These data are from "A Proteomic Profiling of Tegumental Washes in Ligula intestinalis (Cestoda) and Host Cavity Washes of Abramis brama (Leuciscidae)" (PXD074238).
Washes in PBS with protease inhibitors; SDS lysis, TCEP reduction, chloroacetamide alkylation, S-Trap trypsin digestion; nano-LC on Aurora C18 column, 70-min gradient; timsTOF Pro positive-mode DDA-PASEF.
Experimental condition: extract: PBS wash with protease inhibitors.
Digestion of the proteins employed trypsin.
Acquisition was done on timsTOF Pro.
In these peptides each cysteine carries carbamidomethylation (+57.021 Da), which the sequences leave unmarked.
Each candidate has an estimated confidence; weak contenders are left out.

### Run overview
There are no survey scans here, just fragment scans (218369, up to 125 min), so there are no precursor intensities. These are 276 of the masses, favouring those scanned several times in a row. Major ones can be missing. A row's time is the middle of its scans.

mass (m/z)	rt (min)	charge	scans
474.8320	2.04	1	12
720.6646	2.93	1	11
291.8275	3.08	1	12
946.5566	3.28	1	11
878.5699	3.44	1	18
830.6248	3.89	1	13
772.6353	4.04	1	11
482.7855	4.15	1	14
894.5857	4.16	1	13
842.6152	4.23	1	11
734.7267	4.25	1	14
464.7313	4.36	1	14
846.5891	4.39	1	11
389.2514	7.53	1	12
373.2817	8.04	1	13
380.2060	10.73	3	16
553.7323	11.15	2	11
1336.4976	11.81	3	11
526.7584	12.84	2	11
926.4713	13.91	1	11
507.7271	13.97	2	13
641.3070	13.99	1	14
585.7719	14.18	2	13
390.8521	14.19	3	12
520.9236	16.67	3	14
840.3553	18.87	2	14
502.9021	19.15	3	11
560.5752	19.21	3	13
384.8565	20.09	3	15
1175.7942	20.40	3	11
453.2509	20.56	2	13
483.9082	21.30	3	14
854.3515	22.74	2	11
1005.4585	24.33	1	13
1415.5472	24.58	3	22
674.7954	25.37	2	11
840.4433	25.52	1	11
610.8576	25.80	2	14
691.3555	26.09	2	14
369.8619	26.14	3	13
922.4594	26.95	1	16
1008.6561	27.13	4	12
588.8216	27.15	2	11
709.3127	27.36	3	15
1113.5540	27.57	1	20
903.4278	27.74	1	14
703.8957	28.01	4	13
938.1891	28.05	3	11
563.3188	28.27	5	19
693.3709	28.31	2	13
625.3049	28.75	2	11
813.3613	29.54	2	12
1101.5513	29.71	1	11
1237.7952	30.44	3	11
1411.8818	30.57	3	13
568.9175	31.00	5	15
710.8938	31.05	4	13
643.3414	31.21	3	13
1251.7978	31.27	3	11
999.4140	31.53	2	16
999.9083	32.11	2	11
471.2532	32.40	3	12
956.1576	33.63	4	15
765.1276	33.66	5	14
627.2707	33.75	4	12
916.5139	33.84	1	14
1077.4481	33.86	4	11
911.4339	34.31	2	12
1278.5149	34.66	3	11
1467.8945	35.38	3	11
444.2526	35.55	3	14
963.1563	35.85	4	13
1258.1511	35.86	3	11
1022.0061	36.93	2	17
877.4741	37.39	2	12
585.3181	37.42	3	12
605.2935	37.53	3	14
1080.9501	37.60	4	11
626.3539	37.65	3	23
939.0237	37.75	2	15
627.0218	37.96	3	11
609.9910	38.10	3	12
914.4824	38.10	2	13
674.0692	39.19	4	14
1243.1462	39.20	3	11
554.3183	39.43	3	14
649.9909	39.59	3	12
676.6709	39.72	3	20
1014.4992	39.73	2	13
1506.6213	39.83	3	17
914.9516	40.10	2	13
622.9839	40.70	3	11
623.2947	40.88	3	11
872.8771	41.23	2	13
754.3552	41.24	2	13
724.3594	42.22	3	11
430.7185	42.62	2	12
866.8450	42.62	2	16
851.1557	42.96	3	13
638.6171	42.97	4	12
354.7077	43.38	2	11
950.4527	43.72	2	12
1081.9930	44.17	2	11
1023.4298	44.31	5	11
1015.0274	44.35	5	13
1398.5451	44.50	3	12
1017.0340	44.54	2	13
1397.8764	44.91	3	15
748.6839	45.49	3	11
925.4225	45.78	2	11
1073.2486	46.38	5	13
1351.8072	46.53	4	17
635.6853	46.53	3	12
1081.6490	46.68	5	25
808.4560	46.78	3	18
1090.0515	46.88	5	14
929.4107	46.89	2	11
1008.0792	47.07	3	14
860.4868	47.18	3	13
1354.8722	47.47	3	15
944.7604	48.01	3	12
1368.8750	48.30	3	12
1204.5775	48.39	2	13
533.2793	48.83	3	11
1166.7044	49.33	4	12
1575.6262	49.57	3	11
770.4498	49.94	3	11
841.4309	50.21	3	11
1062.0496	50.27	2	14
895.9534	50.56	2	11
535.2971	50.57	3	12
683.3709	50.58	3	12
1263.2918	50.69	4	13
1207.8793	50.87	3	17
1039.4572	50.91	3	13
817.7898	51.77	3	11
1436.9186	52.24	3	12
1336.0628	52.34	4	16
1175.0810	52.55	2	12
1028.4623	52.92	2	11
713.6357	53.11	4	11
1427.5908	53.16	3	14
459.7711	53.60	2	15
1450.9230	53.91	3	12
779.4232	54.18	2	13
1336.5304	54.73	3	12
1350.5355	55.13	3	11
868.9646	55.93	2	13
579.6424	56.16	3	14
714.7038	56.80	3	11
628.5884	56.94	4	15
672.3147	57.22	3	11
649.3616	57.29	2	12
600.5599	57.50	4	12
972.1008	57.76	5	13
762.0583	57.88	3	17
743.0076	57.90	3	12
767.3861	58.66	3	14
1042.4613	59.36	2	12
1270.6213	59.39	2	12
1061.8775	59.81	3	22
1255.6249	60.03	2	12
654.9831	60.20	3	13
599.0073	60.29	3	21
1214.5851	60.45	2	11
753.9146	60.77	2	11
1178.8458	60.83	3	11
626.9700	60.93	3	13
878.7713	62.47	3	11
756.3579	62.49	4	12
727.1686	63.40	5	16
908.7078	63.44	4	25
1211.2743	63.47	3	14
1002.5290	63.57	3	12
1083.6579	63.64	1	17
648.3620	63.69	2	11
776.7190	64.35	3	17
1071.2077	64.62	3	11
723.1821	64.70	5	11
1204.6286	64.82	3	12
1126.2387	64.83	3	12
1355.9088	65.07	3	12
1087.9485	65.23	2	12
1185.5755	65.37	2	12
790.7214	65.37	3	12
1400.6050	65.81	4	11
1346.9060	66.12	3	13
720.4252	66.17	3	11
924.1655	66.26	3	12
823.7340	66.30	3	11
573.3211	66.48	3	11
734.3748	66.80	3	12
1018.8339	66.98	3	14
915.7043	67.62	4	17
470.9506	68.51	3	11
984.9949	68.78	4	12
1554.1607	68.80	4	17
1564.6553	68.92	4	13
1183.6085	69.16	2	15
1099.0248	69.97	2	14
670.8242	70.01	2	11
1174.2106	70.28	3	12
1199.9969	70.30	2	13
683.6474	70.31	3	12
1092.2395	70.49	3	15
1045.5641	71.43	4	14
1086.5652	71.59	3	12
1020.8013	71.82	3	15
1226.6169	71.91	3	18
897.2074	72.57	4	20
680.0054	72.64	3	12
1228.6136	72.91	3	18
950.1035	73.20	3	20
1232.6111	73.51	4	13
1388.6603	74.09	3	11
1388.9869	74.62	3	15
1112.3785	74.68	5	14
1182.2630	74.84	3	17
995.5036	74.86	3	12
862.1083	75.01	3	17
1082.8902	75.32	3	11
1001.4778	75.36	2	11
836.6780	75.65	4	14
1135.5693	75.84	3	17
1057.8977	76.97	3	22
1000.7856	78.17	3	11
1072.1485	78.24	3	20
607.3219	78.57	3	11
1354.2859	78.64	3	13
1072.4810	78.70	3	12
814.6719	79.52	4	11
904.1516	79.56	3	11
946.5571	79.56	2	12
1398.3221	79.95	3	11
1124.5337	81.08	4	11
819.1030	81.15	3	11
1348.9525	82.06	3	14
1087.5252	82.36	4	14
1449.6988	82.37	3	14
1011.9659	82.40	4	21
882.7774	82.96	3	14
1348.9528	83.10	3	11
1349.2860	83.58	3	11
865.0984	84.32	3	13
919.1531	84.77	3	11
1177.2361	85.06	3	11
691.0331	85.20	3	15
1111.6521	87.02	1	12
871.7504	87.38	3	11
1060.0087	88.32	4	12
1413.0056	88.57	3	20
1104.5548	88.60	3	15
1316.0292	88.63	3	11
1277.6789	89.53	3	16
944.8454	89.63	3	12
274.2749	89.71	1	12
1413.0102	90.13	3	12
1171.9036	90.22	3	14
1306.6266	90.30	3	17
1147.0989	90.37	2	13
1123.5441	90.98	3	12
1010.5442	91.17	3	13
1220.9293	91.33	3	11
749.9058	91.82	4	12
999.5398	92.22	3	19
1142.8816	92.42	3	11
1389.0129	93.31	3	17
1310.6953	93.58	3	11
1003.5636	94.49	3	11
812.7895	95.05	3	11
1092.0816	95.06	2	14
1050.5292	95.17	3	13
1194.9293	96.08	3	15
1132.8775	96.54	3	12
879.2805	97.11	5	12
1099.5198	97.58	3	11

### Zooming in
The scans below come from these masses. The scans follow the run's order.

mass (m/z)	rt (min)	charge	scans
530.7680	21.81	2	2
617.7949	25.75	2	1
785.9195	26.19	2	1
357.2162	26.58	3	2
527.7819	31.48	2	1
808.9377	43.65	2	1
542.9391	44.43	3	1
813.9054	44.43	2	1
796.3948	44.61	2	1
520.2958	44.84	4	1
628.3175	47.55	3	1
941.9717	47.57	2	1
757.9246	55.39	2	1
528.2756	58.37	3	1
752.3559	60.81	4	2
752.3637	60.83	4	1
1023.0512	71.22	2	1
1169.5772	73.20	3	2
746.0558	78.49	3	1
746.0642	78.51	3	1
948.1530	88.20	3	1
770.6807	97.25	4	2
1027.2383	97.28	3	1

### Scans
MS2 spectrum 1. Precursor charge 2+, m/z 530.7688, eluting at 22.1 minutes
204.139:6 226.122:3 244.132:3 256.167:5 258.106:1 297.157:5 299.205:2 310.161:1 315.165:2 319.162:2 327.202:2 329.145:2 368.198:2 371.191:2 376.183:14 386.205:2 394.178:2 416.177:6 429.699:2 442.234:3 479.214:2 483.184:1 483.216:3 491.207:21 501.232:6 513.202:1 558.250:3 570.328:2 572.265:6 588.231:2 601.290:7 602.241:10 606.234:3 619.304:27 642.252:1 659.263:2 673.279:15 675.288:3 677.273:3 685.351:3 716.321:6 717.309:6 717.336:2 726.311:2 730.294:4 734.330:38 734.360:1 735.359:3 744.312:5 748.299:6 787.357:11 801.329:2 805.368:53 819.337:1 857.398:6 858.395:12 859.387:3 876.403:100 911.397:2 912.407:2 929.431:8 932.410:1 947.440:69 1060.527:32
Interpreted peaks: {"y3 +DGK": 319.162, "y4 +G": 376.183, "y5 +D": 491.207, "y6 +K": 619.304, "y6++": 310.161, "y7 +D": 734.330, "y8 +A": 805.368, "y9 +A": 876.403, "y10 +A": 947.440, "b3 +LAA": 256.167, "b4 +A": 327.202, "b5 +D": 442.234, "b6 +K": 570.328, "b7 +D": 685.351, "b9 +GD": 857.398, "y6-H2O": 601.290, "y7-H2O": 716.321, "y7-NH3": 717.309, "y8-H2O": 787.357, "y8-H2O++": 394.178, "y9-H2O": 858.395, "y9-NH3": 859.387, "y9-H2O++": 429.699, "y10-H2O": 929.431, "a4": 299.205, "parent": 1060.527, "internal AAD": 258.106, "internal ADK": 315.165, "internal AAAD": 329.145, "internal AADK": 386.205, "internal DKDG": 416.177}
Candidates, best first:
  LAAADKDGDGK (confidence 99%)

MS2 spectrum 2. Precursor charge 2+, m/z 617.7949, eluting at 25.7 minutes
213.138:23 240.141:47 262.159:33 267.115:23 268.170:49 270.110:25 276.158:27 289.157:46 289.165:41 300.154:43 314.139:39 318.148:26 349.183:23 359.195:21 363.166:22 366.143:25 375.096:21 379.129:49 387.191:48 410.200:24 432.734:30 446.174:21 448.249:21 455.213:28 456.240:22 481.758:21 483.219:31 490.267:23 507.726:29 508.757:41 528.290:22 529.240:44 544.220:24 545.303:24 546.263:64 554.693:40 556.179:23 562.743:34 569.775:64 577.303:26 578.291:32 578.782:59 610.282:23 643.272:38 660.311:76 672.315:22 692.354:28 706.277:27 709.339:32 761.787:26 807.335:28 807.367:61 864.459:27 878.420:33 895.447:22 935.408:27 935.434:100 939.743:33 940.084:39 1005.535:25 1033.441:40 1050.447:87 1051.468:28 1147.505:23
Interpreted peaks: {"y2 +NR": 289.165, "y4 +QE": 546.263, "y5 +N": 660.311, "y6 +F": 807.367, "y7 +A": 878.420, "y8 +G": 935.434, "y9 +D": 1050.447, "b3 +ALD": 300.154, "y4-NH3": 529.240, "y5-NH3": 643.272, "y9-NH3": 1033.441, "b5-H2O": 410.200}
Candidates, best first:
  ALDGAFNQENR (confidence 99%)

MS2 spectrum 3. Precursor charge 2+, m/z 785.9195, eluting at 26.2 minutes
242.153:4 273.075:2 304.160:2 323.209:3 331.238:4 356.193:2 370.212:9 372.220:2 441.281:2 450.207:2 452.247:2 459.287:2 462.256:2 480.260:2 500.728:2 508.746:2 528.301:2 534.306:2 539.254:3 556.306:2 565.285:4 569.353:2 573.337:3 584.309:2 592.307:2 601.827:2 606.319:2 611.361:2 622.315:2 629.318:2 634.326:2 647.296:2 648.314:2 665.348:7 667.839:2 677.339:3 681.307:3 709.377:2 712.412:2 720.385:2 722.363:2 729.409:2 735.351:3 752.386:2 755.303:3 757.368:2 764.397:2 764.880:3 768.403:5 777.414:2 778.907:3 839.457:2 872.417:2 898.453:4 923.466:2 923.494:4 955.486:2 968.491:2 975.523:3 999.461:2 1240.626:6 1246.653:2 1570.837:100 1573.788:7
Interpreted peaks: {"y3 +LAK": 331.238, "y4 +Q": 459.287, "y5 +N": 573.337, "y11++": 665.348, "b2 +LQ": 242.153, "b3 +Q": 370.212, "b10": 1240.626, "b11++ +L": 677.339, "y5-NH3": 556.306, "y10-H2O++": 592.307, "y12-H2O++": 720.385, "b4-NH3": 452.247, "parent-NH3++": 777.414, "parent": 1570.837}
Candidates, best first:
  LQQVQHYTNQLAK (confidence 99%)

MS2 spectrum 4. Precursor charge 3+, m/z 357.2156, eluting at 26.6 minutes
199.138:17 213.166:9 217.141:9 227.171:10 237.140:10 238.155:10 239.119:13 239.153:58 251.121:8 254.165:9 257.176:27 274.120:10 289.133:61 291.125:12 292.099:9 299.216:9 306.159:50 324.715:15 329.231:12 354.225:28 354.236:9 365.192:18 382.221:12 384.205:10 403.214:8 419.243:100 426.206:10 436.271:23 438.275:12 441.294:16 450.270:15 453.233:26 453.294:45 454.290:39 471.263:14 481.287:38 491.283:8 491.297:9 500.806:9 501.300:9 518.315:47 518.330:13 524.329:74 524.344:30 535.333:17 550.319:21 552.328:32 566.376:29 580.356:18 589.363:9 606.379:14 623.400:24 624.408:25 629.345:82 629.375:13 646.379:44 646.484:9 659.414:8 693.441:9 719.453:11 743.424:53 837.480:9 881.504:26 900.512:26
Interpreted peaks: {"y2 +MR": 306.159, "y3 +L": 419.243, "y4 +V": 518.315, "y5 +Q": 646.379, "y6 +P": 743.424, "y7++ +R": 450.270, "b5": 552.328, "y2-NH3": 289.133, "y5-NH3": 629.345, "y8-NH3++": 491.283, "a3": 299.216, "internal RPQ": 382.221, "internal PQVL": 438.275, "internal VRPQ": 481.287}
Candidates, best first:
  AVRPQVLMR (confidence 99%)

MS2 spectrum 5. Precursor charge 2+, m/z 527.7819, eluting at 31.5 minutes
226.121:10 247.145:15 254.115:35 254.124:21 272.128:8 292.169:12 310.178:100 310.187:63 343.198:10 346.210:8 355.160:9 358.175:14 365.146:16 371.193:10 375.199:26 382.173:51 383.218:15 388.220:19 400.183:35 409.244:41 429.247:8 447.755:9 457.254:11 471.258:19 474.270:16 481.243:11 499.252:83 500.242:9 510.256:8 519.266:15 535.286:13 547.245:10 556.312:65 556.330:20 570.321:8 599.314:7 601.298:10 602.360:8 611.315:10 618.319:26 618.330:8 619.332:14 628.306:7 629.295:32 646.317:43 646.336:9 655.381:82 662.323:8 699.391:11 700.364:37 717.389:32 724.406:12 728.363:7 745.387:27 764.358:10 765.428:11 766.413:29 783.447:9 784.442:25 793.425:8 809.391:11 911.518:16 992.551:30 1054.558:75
Interpreted peaks: nothing assigned
Candidates, best first: no confident match

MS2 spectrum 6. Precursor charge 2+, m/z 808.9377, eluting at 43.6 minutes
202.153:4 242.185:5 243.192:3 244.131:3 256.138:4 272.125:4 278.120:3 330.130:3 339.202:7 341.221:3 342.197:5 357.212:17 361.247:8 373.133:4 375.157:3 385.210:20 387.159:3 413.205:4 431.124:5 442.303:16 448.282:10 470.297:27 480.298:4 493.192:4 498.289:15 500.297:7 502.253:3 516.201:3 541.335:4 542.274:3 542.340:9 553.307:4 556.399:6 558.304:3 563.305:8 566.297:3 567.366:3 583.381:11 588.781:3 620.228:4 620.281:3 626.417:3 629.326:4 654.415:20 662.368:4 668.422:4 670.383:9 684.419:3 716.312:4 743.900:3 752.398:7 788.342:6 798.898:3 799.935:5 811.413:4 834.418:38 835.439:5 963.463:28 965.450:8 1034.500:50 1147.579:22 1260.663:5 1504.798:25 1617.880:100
Interpreted peaks: {"y8": 834.418, "y10 +P(+15.99)S": 1034.500, "y11 +L": 1147.579, "y12 +L": 1260.663, "y14++ +KD": 752.398, "b2 +IK": 242.185, "b3 +D": 357.212, "b4 +L": 470.297, "b5 +L": 583.381, "b3-H2O": 339.202, "a4": 442.303, "parent-H2O++": 799.935}
Candidates, best first:
  IKDLLP(+15.99)SGAIDAMTR (confidence 25%)
  IKDLLPSGAIDAM(+15.99)TR (confidence 10%)
Same sequence; the site is what is uncertain.

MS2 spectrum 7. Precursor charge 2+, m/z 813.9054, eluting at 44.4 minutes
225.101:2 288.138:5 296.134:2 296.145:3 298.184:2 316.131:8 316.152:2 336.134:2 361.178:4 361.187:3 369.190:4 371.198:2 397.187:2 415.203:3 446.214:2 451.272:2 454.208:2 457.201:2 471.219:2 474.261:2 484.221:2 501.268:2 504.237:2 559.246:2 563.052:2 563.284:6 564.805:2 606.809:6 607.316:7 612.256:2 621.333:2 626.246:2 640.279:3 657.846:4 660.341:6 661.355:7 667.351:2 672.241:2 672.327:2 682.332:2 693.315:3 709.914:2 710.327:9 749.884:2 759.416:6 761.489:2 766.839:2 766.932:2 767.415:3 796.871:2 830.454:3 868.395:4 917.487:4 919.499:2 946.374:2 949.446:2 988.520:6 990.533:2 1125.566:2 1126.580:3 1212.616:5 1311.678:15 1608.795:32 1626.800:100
Interpreted peaks: {"y3 +ADR": 361.187, "y4 +I": 474.261, "y5 +W": 660.341, "y6 +V": 759.416, "y7 +A": 830.454, "y8 +S": 917.487, "y9 +A": 988.520, "y10 +H": 1125.566, "y11 +S": 1212.616, "y11++": 606.809, "y12 +V": 1311.678, "b2 +EW": 316.131, "b3 +V": 415.203, "b6 +SHA": 710.327, "b8 +SA": 868.395, "b3-H2O": 397.187, "b4-H2O": 484.221, "b9-H2O": 949.446, "a2": 288.138, "a6": 682.332, "parent": 1626.800, "internal SHA": 296.134, "y11++ isotope": 607.316}
Candidates, best first:
  EWVSHASAVWIADR (confidence 99%)

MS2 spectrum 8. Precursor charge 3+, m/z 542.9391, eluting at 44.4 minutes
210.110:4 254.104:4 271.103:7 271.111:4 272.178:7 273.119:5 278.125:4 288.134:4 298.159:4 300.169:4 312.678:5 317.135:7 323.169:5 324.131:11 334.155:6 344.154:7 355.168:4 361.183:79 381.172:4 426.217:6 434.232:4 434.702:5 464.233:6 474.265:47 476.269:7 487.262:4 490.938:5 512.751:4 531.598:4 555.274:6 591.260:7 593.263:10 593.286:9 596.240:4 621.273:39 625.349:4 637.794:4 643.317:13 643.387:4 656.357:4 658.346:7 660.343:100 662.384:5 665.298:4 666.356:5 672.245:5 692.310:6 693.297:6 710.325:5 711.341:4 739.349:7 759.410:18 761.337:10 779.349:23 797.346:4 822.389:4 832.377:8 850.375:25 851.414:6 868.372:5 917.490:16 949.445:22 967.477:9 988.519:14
Same neutral mass as scan 7, in a different charge state and at about the same time. Recurring here: that scan's b6, y3, y4, y5, y6, y8 and y9.
Interpreted peaks: {"y3 +ADR": 361.183, "y4 +I": 474.265, "y5 +W": 660.343, "y6 +V": 759.410, "y8 +SA": 917.490, "y9 +A": 988.519, "y12++ +VSH": 656.357, "b6": 710.325, "b7 +S": 797.346, "b8++ +A": 434.702, "b9 +V": 967.477, "y2-NH3": 273.119, "y3-NH3": 344.154, "y5-NH3": 643.317, "b5-H2O": 621.273, "b6-H2O": 692.310, "b7-H2O": 779.349, "b8-H2O": 850.375, "b9-H2O": 949.445, "a2": 288.134, "internal WI": 300.169}
Candidates, best first:
  EWVSHASAVWIADR (confidence 99%)

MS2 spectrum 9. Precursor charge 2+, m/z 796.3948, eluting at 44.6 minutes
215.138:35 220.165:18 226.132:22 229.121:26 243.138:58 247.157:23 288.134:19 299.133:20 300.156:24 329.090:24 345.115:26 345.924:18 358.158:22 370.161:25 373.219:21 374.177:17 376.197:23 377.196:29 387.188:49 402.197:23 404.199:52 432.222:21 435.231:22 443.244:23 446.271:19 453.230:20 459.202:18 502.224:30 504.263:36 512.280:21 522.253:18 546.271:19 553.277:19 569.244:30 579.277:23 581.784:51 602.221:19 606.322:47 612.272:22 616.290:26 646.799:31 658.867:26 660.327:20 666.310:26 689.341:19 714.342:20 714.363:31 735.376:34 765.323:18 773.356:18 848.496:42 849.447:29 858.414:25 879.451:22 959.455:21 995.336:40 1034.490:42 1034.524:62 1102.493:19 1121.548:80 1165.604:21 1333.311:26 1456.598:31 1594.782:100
Interpreted peaks: {"y5": 606.322, "y6 +E": 735.376, "y9 +GEL": 1034.524, "y10 +S": 1121.548, "b2 +EL": 243.138, "b4-H2O": 453.230, "a2": 215.138}
Candidates, best first:
  ELVESGELENTFPK (confidence 90%)

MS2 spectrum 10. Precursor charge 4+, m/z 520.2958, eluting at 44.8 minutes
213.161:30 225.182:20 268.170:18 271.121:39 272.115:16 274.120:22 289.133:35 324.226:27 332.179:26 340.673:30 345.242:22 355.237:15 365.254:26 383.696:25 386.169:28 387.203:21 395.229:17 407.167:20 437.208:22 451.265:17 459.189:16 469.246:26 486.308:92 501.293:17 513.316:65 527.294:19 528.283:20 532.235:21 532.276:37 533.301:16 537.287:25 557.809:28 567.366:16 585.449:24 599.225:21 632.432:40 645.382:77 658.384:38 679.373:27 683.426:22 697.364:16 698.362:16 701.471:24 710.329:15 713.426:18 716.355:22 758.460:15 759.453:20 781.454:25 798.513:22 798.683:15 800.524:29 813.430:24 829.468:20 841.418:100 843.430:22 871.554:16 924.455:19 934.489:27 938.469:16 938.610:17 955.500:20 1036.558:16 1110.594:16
Interpreted peaks: {"y5": 645.382, "y6 +L": 758.460, "y7 +L": 871.554, "y9++ +GP": 513.316, "b6": 697.364, "b8 +SG": 841.418, "b10++ +LV": 527.294, "b11 +G": 1110.594, "y3-NH3": 355.237, "b6-NH3++": 340.673, "b7-H2O++": 383.696, "b9-NH3++": 469.246, "b10-NH3": 1036.558, "a8": 813.430}
Candidates, best first:
  PIRDTNSGLVGPLLICKPK (confidence 75%)

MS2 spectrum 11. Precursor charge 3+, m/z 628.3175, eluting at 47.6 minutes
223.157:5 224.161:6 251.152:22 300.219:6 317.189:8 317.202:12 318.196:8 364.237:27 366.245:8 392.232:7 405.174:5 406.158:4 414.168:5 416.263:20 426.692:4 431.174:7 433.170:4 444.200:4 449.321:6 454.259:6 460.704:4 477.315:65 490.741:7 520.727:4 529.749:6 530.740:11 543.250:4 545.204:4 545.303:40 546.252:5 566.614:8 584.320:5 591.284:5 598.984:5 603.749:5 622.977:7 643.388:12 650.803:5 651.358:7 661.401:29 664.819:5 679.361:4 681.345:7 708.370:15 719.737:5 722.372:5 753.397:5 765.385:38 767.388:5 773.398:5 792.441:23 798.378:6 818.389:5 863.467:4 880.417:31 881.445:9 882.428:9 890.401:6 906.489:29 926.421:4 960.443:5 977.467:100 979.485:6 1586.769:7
Interpreted peaks: {"y3 +AAR": 317.189, "y4 +V": 416.263, "y5 +E": 545.303, "y6 +Y": 708.370, "y7 +G": 765.385, "y8 +D": 880.417, "y9 +P": 977.467, "y10++ +N": 546.252, "b2 +IH": 251.152, "b3 +I": 364.237, "b4 +L": 477.315, "b6 +PS": 661.401, "b7 +M": 792.441, "b8 +N": 906.489, "y9-NH3": 960.443, "b6-H2O": 643.388, "a2": 223.157, "a4": 449.321, "internal PDGY": 433.170}
Candidates, best first:
  IHILPSMNPDGYEVAAR (confidence 99%)

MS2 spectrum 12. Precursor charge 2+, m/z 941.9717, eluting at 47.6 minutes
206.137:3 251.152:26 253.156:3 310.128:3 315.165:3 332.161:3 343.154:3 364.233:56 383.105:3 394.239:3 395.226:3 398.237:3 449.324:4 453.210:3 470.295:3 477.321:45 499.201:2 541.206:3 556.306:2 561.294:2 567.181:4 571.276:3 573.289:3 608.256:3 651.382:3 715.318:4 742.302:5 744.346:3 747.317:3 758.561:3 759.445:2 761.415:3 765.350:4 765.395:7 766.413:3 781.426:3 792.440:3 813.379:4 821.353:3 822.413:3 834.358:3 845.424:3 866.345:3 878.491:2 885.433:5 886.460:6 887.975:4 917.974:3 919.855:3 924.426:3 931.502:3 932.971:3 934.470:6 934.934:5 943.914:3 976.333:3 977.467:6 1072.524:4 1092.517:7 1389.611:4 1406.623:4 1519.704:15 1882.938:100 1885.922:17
The same neutral mass as scan 11, at another charge and at about the same time. Recurring here: that scan's b2, b3, b4, b7, y7 and y9.
Interpreted peaks: {"y7": 765.395, "y9 +PD": 977.467, "y13": 1406.623, "y14 +L": 1519.704, "y16++ +HI": 885.433, "b2 +IH": 251.152, "b3 +I": 364.233, "b4 +L": 477.321, "b7 +PSM": 792.440, "y13-NH3": 1389.611, "a4": 449.324, "parent-H2O++": 932.971, "parent": 1882.938}
Candidates, best first:
  IHILPSMNPDGYEVAAR (confidence 90%)

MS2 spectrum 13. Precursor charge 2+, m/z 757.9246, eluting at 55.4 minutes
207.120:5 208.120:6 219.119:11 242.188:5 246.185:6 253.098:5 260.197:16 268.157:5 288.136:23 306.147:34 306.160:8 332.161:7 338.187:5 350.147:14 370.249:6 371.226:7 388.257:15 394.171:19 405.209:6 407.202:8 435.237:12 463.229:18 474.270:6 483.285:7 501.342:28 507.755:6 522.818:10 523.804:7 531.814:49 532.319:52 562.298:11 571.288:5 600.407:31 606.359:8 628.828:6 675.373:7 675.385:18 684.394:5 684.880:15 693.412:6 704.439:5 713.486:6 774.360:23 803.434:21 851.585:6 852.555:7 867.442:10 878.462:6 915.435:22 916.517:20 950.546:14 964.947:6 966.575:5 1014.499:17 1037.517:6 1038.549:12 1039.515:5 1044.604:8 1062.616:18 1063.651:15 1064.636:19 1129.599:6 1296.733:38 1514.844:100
Interpreted peaks: {"y2 +IK": 260.197, "y3 +Q": 388.257, "y4 +I": 501.342, "y5 +V": 600.407, "y6 +L": 713.486, "y8++ +DH": 483.285, "y9 +P": 1062.616, "y9++": 531.814, "y11 +SF": 1296.733, "y12++ +A": 684.394, "b3 +FAS": 306.147, "b8": 915.435, "b9 +V": 1014.499, "b9++": 507.755, "b12++ +IQI": 684.880, "y2-H2O": 242.188, "y3-NH3": 371.226, "y9-H2O": 1044.604, "y9-H2O++": 522.818, "y12-H2O++": 675.385, "b3-H2O": 288.136, "parent": 1514.844, "internal SFP": 332.161, "internal PDH": 350.147, "internal PDHL": 463.229, "internal PDHLV": 562.298, "y9++ isotope": 532.319}
Candidates, best first:
  FASFPDHLVIQIK (confidence 99%)

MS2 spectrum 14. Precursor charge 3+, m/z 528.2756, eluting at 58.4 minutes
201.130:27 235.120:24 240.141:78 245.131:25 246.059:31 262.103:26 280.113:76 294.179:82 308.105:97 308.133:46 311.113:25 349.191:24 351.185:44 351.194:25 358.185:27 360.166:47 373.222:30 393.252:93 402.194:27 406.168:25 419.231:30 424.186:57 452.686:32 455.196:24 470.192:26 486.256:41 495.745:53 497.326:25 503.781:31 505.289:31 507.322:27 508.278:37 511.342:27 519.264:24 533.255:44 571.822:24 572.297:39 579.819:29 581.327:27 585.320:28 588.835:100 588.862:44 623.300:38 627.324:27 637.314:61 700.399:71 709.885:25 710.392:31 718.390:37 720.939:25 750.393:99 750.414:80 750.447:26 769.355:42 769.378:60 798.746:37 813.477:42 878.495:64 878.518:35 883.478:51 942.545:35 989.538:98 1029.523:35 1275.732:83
Interpreted peaks: {"y2 +FK": 294.179, "y3 +V": 393.252, "y4 +D": 508.278, "y5 +E": 637.314, "y6 +I": 750.393, "y7 +K": 878.495, "y8++ +Q": 503.781, "y10++ +GL": 588.835, "y11 +V": 1275.732, "y12++ +C": 718.390, "b2 +FC": 308.105, "y8-NH3": 989.538, "y10-H2O++": 579.819, "y12-NH3++": 709.885, "a2": 280.113, "internal KIED": 486.256, "y12-NH3++ isotope": 710.392}
Candidates, best first:
  FCVGLQKIEDVFK (confidence 99%)

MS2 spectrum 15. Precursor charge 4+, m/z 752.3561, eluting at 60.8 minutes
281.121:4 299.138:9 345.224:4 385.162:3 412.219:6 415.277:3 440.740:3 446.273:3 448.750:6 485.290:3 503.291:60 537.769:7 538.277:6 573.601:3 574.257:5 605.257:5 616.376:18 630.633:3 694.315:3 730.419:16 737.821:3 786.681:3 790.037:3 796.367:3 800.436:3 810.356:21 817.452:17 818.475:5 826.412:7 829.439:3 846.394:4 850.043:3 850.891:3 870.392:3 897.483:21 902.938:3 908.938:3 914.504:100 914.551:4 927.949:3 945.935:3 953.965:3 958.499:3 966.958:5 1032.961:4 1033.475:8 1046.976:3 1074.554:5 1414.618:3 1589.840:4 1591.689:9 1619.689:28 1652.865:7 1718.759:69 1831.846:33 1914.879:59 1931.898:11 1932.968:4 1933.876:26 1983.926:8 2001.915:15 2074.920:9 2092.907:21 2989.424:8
Interpreted peaks: {"y3 +GLR": 345.224, "y4 +T": 446.273, "y5 +G": 503.291, "y6 +L": 616.376, "y7 +N": 730.419, "y8 +S": 817.452, "y9 +P": 914.504, "y10++ +C": 537.769, "b14": 1718.759, "b14+++": 573.601, "b15 +L": 1831.846, "b16++ +T": 966.958, "b17 +C": 2092.907, "b17++": 1046.976, "y5-H2O": 485.290, "y8-NH3": 800.436, "y9-NH3": 897.483, "y9-H2O++": 448.750, "b14-H2O++": 850.891, "b16-H2O": 1914.879, "b17-H2O": 2074.920, "internal PSNL": 412.219}
Candidates, best first:
  HNHGFM(+15.99)WNE(-18.01)HLGFILTCPSNLGTGLR (confidence 20%)
  HNHGFM(+15.99)WNEHLGFILT(-18.01)CPSNLGTGLR (confidence 10%)
Same sequence; the site is what is uncertain.

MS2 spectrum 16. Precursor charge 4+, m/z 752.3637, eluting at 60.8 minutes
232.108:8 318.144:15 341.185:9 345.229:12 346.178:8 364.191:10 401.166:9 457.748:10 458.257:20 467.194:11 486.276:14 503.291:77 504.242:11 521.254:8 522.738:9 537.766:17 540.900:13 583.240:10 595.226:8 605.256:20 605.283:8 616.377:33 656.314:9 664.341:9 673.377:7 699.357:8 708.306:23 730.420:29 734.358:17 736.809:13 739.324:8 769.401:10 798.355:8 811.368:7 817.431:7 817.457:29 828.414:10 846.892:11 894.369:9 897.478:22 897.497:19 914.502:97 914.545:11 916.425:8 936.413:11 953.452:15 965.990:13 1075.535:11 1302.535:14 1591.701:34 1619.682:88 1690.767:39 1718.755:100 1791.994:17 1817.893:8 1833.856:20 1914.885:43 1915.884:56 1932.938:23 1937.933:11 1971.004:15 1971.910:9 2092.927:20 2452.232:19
Interpreted peaks: nothing assigned
Candidates, best first: no peptide assigned

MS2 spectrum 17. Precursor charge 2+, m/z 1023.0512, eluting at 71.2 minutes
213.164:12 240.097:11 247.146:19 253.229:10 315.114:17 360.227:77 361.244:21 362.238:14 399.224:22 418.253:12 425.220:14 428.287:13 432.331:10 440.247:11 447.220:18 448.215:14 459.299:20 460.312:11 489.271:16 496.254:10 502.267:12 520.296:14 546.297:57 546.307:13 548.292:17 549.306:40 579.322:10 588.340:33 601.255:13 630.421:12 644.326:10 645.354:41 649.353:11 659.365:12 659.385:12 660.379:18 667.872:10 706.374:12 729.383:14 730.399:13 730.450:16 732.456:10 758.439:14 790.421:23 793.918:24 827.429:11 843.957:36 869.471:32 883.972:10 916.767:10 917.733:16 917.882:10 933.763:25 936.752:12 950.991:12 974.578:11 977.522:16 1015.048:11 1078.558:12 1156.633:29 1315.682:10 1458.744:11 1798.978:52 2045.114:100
Interpreted peaks: {"y8": 869.471, "y11 +STV": 1156.633, "y14++ +GLM": 729.383, "y15++ +E": 793.918, "y17 +IV": 1798.978, "b2 +FV": 247.146, "b3 +I": 360.227, "b4 +V": 459.299, "b5 +E": 588.340, "b6 +G": 645.354, "b7 +L": 758.439, "a7": 730.450, "parent": 2045.114, "internal IVEG": 399.224}
Candidates, best first:
  FVIVEGLMSTVHAITATQK (confidence 50%)

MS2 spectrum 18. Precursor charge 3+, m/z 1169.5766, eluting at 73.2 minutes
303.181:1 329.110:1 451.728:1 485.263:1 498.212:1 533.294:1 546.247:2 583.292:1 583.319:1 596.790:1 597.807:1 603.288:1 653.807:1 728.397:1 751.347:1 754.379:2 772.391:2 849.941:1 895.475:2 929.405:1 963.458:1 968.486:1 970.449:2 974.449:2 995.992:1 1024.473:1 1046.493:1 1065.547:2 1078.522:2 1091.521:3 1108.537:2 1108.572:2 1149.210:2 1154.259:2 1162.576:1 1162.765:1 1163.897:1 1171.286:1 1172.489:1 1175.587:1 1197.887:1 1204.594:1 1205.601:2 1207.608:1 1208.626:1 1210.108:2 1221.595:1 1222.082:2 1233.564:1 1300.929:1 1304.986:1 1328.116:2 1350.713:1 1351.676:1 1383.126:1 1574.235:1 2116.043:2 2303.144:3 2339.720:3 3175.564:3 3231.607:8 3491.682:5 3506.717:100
Interpreted peaks: {"y2 +QR": 303.181, "y5 +PWW": 772.391, "y8++ +PWH": 596.790, "y9++ +N": 653.807, "y18++": 1108.572, "y19 +S": 2303.144, "y20++ +I": 1208.626, "y23++ +GVQ": 1350.713, "b5": 546.247, "b6 +G": 603.288, "b10": 963.458, "b11 +Q": 1091.521, "b12 +I": 1204.594, "y7-NH3": 1078.522, "parent-NH3+++": 1163.897}
Candidates, best first:
  YLGPN(+0.98)GFGGVQISPPSESIVVTNPWHPWWQR (confidence 80%)

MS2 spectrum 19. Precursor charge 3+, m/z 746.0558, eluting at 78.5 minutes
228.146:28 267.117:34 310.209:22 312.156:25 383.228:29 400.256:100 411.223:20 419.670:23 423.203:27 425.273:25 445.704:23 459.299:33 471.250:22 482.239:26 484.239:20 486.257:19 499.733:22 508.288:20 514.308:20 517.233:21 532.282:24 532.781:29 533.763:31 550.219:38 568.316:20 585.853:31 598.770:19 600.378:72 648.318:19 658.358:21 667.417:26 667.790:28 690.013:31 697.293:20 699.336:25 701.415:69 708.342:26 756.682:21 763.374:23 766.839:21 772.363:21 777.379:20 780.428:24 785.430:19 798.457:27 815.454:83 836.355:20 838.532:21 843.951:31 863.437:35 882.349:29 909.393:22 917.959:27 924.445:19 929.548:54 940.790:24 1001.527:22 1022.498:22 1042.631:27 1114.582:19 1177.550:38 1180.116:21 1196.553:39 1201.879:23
Interpreted peaks: {"y4": 400.256, "y6 +SL": 600.378, "y7 +T": 701.415, "y8 +N": 815.454, "b5": 532.282, "y15-H2O++": 843.951, "b4-H2O": 383.228, "b7-H2O": 772.363, "b10-H2O": 1177.550}
Candidates, best first:
  VLTSMEEYLELLNTSLPGVK (confidence 90%)

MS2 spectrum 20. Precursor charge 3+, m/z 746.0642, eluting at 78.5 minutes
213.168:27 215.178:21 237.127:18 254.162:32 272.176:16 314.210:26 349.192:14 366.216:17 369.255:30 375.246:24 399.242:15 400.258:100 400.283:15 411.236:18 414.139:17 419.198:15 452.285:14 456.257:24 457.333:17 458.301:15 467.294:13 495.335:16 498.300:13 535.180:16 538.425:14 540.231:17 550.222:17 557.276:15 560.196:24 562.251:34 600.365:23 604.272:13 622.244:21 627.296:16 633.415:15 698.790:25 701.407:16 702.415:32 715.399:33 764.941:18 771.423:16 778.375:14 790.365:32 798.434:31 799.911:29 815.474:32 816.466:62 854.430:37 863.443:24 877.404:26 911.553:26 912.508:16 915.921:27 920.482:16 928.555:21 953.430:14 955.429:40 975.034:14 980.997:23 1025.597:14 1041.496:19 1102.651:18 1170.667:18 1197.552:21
Same precursor as scan 19 and at about the same time. The peaks in common include scan 19's y4, y6 and y7.
Interpreted peaks: {"y4": 400.258, "y6 +SL": 600.365, "y7 +T": 701.407, "y8 +N": 815.474, "y9 +L": 928.555, "y11 +EL": 1170.667, "b3 +VLT": 314.210, "b7": 790.365, "b8 +Y": 953.430, "y8-NH3": 798.434, "y9-NH3++": 456.257, "y13-NH3++": 715.399}
Candidates, best first:
  VLTSMEEYLELLNTSLPGVK (confidence 90%)

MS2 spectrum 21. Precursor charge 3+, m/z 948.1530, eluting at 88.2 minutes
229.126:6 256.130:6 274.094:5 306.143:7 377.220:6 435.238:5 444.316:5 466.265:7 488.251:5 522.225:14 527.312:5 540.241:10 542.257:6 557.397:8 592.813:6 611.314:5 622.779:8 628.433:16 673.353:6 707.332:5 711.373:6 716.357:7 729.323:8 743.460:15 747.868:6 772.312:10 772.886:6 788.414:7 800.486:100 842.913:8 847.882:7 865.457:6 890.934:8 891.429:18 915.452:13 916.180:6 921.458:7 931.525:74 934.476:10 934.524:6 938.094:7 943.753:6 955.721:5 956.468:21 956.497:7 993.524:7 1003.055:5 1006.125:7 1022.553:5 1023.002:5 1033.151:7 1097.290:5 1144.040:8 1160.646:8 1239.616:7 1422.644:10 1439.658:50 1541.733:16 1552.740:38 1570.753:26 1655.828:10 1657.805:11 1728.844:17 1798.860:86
Interpreted peaks: {"y4": 444.316, "y5 +L": 557.397, "y6 +A": 628.433, "y7 +D": 743.460, "y8 +G": 800.486, "y9 +M": 931.525, "y9++": 466.265, "b3 +AAY": 306.143, "b5 +SF": 540.241, "b5-H2O": 522.225}
Candidates, best first:
  AAYSFYNVHTTTP(+15.99)LVDLMGDALILAK isolated at M+2 (confidence 55%)
  AAYSFYNVH(+15.99)TTTPLVDLMGDALILAK isolated at M+2 (confidence 30%)
Same sequence; the site is what is uncertain.

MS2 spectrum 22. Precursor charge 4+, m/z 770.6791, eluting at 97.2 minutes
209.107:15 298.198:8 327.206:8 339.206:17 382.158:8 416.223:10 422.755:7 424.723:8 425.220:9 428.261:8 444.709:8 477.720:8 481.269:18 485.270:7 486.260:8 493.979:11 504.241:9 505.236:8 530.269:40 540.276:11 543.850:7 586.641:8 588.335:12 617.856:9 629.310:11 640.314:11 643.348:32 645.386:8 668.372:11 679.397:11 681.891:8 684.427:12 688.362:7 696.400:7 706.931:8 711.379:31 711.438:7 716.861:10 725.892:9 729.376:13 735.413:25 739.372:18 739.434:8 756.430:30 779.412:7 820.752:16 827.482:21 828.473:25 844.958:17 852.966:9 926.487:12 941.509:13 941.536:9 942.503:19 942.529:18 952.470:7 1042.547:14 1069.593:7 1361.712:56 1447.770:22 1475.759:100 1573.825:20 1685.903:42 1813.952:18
Interpreted peaks: {"y4": 416.223, "y5 +N": 530.269, "y6 +I": 643.348, "y7 +I": 756.430, "y8 +A": 827.482, "y9 +N": 941.509, "y25++++": 681.891, "b2 +HA": 209.107, "b6": 711.379, "b7++ +H": 424.723, "b8++ +L": 481.269, "b10++ +LT": 588.335, "b12 +GE": 1361.712, "b13 +N": 1475.759, "b15 +PL": 1685.903, "b16 +Q": 1813.952, "b13-H2O++": 729.376, "a13": 1447.770}
Candidates, best first:
  HAFEIIHLLTGENPLQILVNAIINSGPR (confidence 99%)

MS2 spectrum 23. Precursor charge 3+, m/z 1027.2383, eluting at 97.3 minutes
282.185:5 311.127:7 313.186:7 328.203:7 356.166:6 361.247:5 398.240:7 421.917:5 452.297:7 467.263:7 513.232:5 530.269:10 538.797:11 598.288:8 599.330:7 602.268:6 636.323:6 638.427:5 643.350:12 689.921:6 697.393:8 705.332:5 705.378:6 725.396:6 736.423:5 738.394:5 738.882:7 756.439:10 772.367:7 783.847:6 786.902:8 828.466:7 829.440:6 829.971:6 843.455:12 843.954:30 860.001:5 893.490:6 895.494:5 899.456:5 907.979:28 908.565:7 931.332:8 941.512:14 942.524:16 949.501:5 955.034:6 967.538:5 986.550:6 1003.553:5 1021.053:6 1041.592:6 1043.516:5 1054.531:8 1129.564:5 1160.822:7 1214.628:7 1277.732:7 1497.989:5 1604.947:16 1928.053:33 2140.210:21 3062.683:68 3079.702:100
The same neutral mass as scan 22, in a different charge state and at about the same time. The peaks in common include scan 22's y5, y6, y7 and y9.
Interpreted peaks: {"y5": 530.269, "y6 +I": 643.350, "y7 +I": 756.439, "y9 +NA": 941.512, "y15": 1604.947, "y16++ +N": 860.001, "y19++ +TGE": 1003.553, "b3 +HAF": 356.166, "b5 +EI": 598.288, "b13++": 738.394, "b14++ +P": 786.902, "b15++ +L": 843.455, "y5-NH3": 513.232, "b17-H2O++": 955.034, "parent": 3079.702}
Candidates, best first:
  HAFEIIHLLTGENPLQILVNAIINSGPR (confidence 90%)

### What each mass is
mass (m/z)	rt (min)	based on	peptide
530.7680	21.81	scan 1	LAAADKDGDGK
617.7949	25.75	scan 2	ALDGAFNQENR
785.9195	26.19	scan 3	LQQVQHYTNQLAK
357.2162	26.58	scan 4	AVRPQVLMR
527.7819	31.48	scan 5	unlabelled
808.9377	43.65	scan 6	IKDLLP(+15.99)SGAIDAMTR (only a guess)
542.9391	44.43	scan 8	EWVSHASAVWIADR
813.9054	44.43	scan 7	EWVSHASAVWIADR
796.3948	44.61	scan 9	ELVESGELENTFPK
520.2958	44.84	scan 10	PIRDTNSGLVGPLLICKPK (uncertain)
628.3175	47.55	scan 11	IHILPSMNPDGYEVAAR
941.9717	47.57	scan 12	IHILPSMNPDGYEVAAR
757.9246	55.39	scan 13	FASFPDHLVIQIK
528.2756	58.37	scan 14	FCVGLQKIEDVFK
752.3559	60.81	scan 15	HNHGFM(+15.99)WNE(-18.01)HLGFILTCPSNLGTGLR (only a guess)
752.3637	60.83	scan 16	unlabelled
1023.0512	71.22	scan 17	FVIVEGLMSTVHAITATQK (only a guess)
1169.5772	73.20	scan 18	YLGPN(+0.98)GFGGVQISPPSESIVVTNPWHPWWQR (uncertain)
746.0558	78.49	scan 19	VLTSMEEYLELLNTSLPGVK
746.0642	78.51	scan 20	VLTSMEEYLELLNTSLPGVK
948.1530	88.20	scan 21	AAYSFYNVHTTTP(+15.99)LVDLMGDALILAK isolated at M+2 (site uncertain)
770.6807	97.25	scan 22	HAFEIIHLLTGENPLQILVNAIINSGPR
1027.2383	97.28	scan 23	HAFEIIHLLTGENPLQILVNAIINSGPR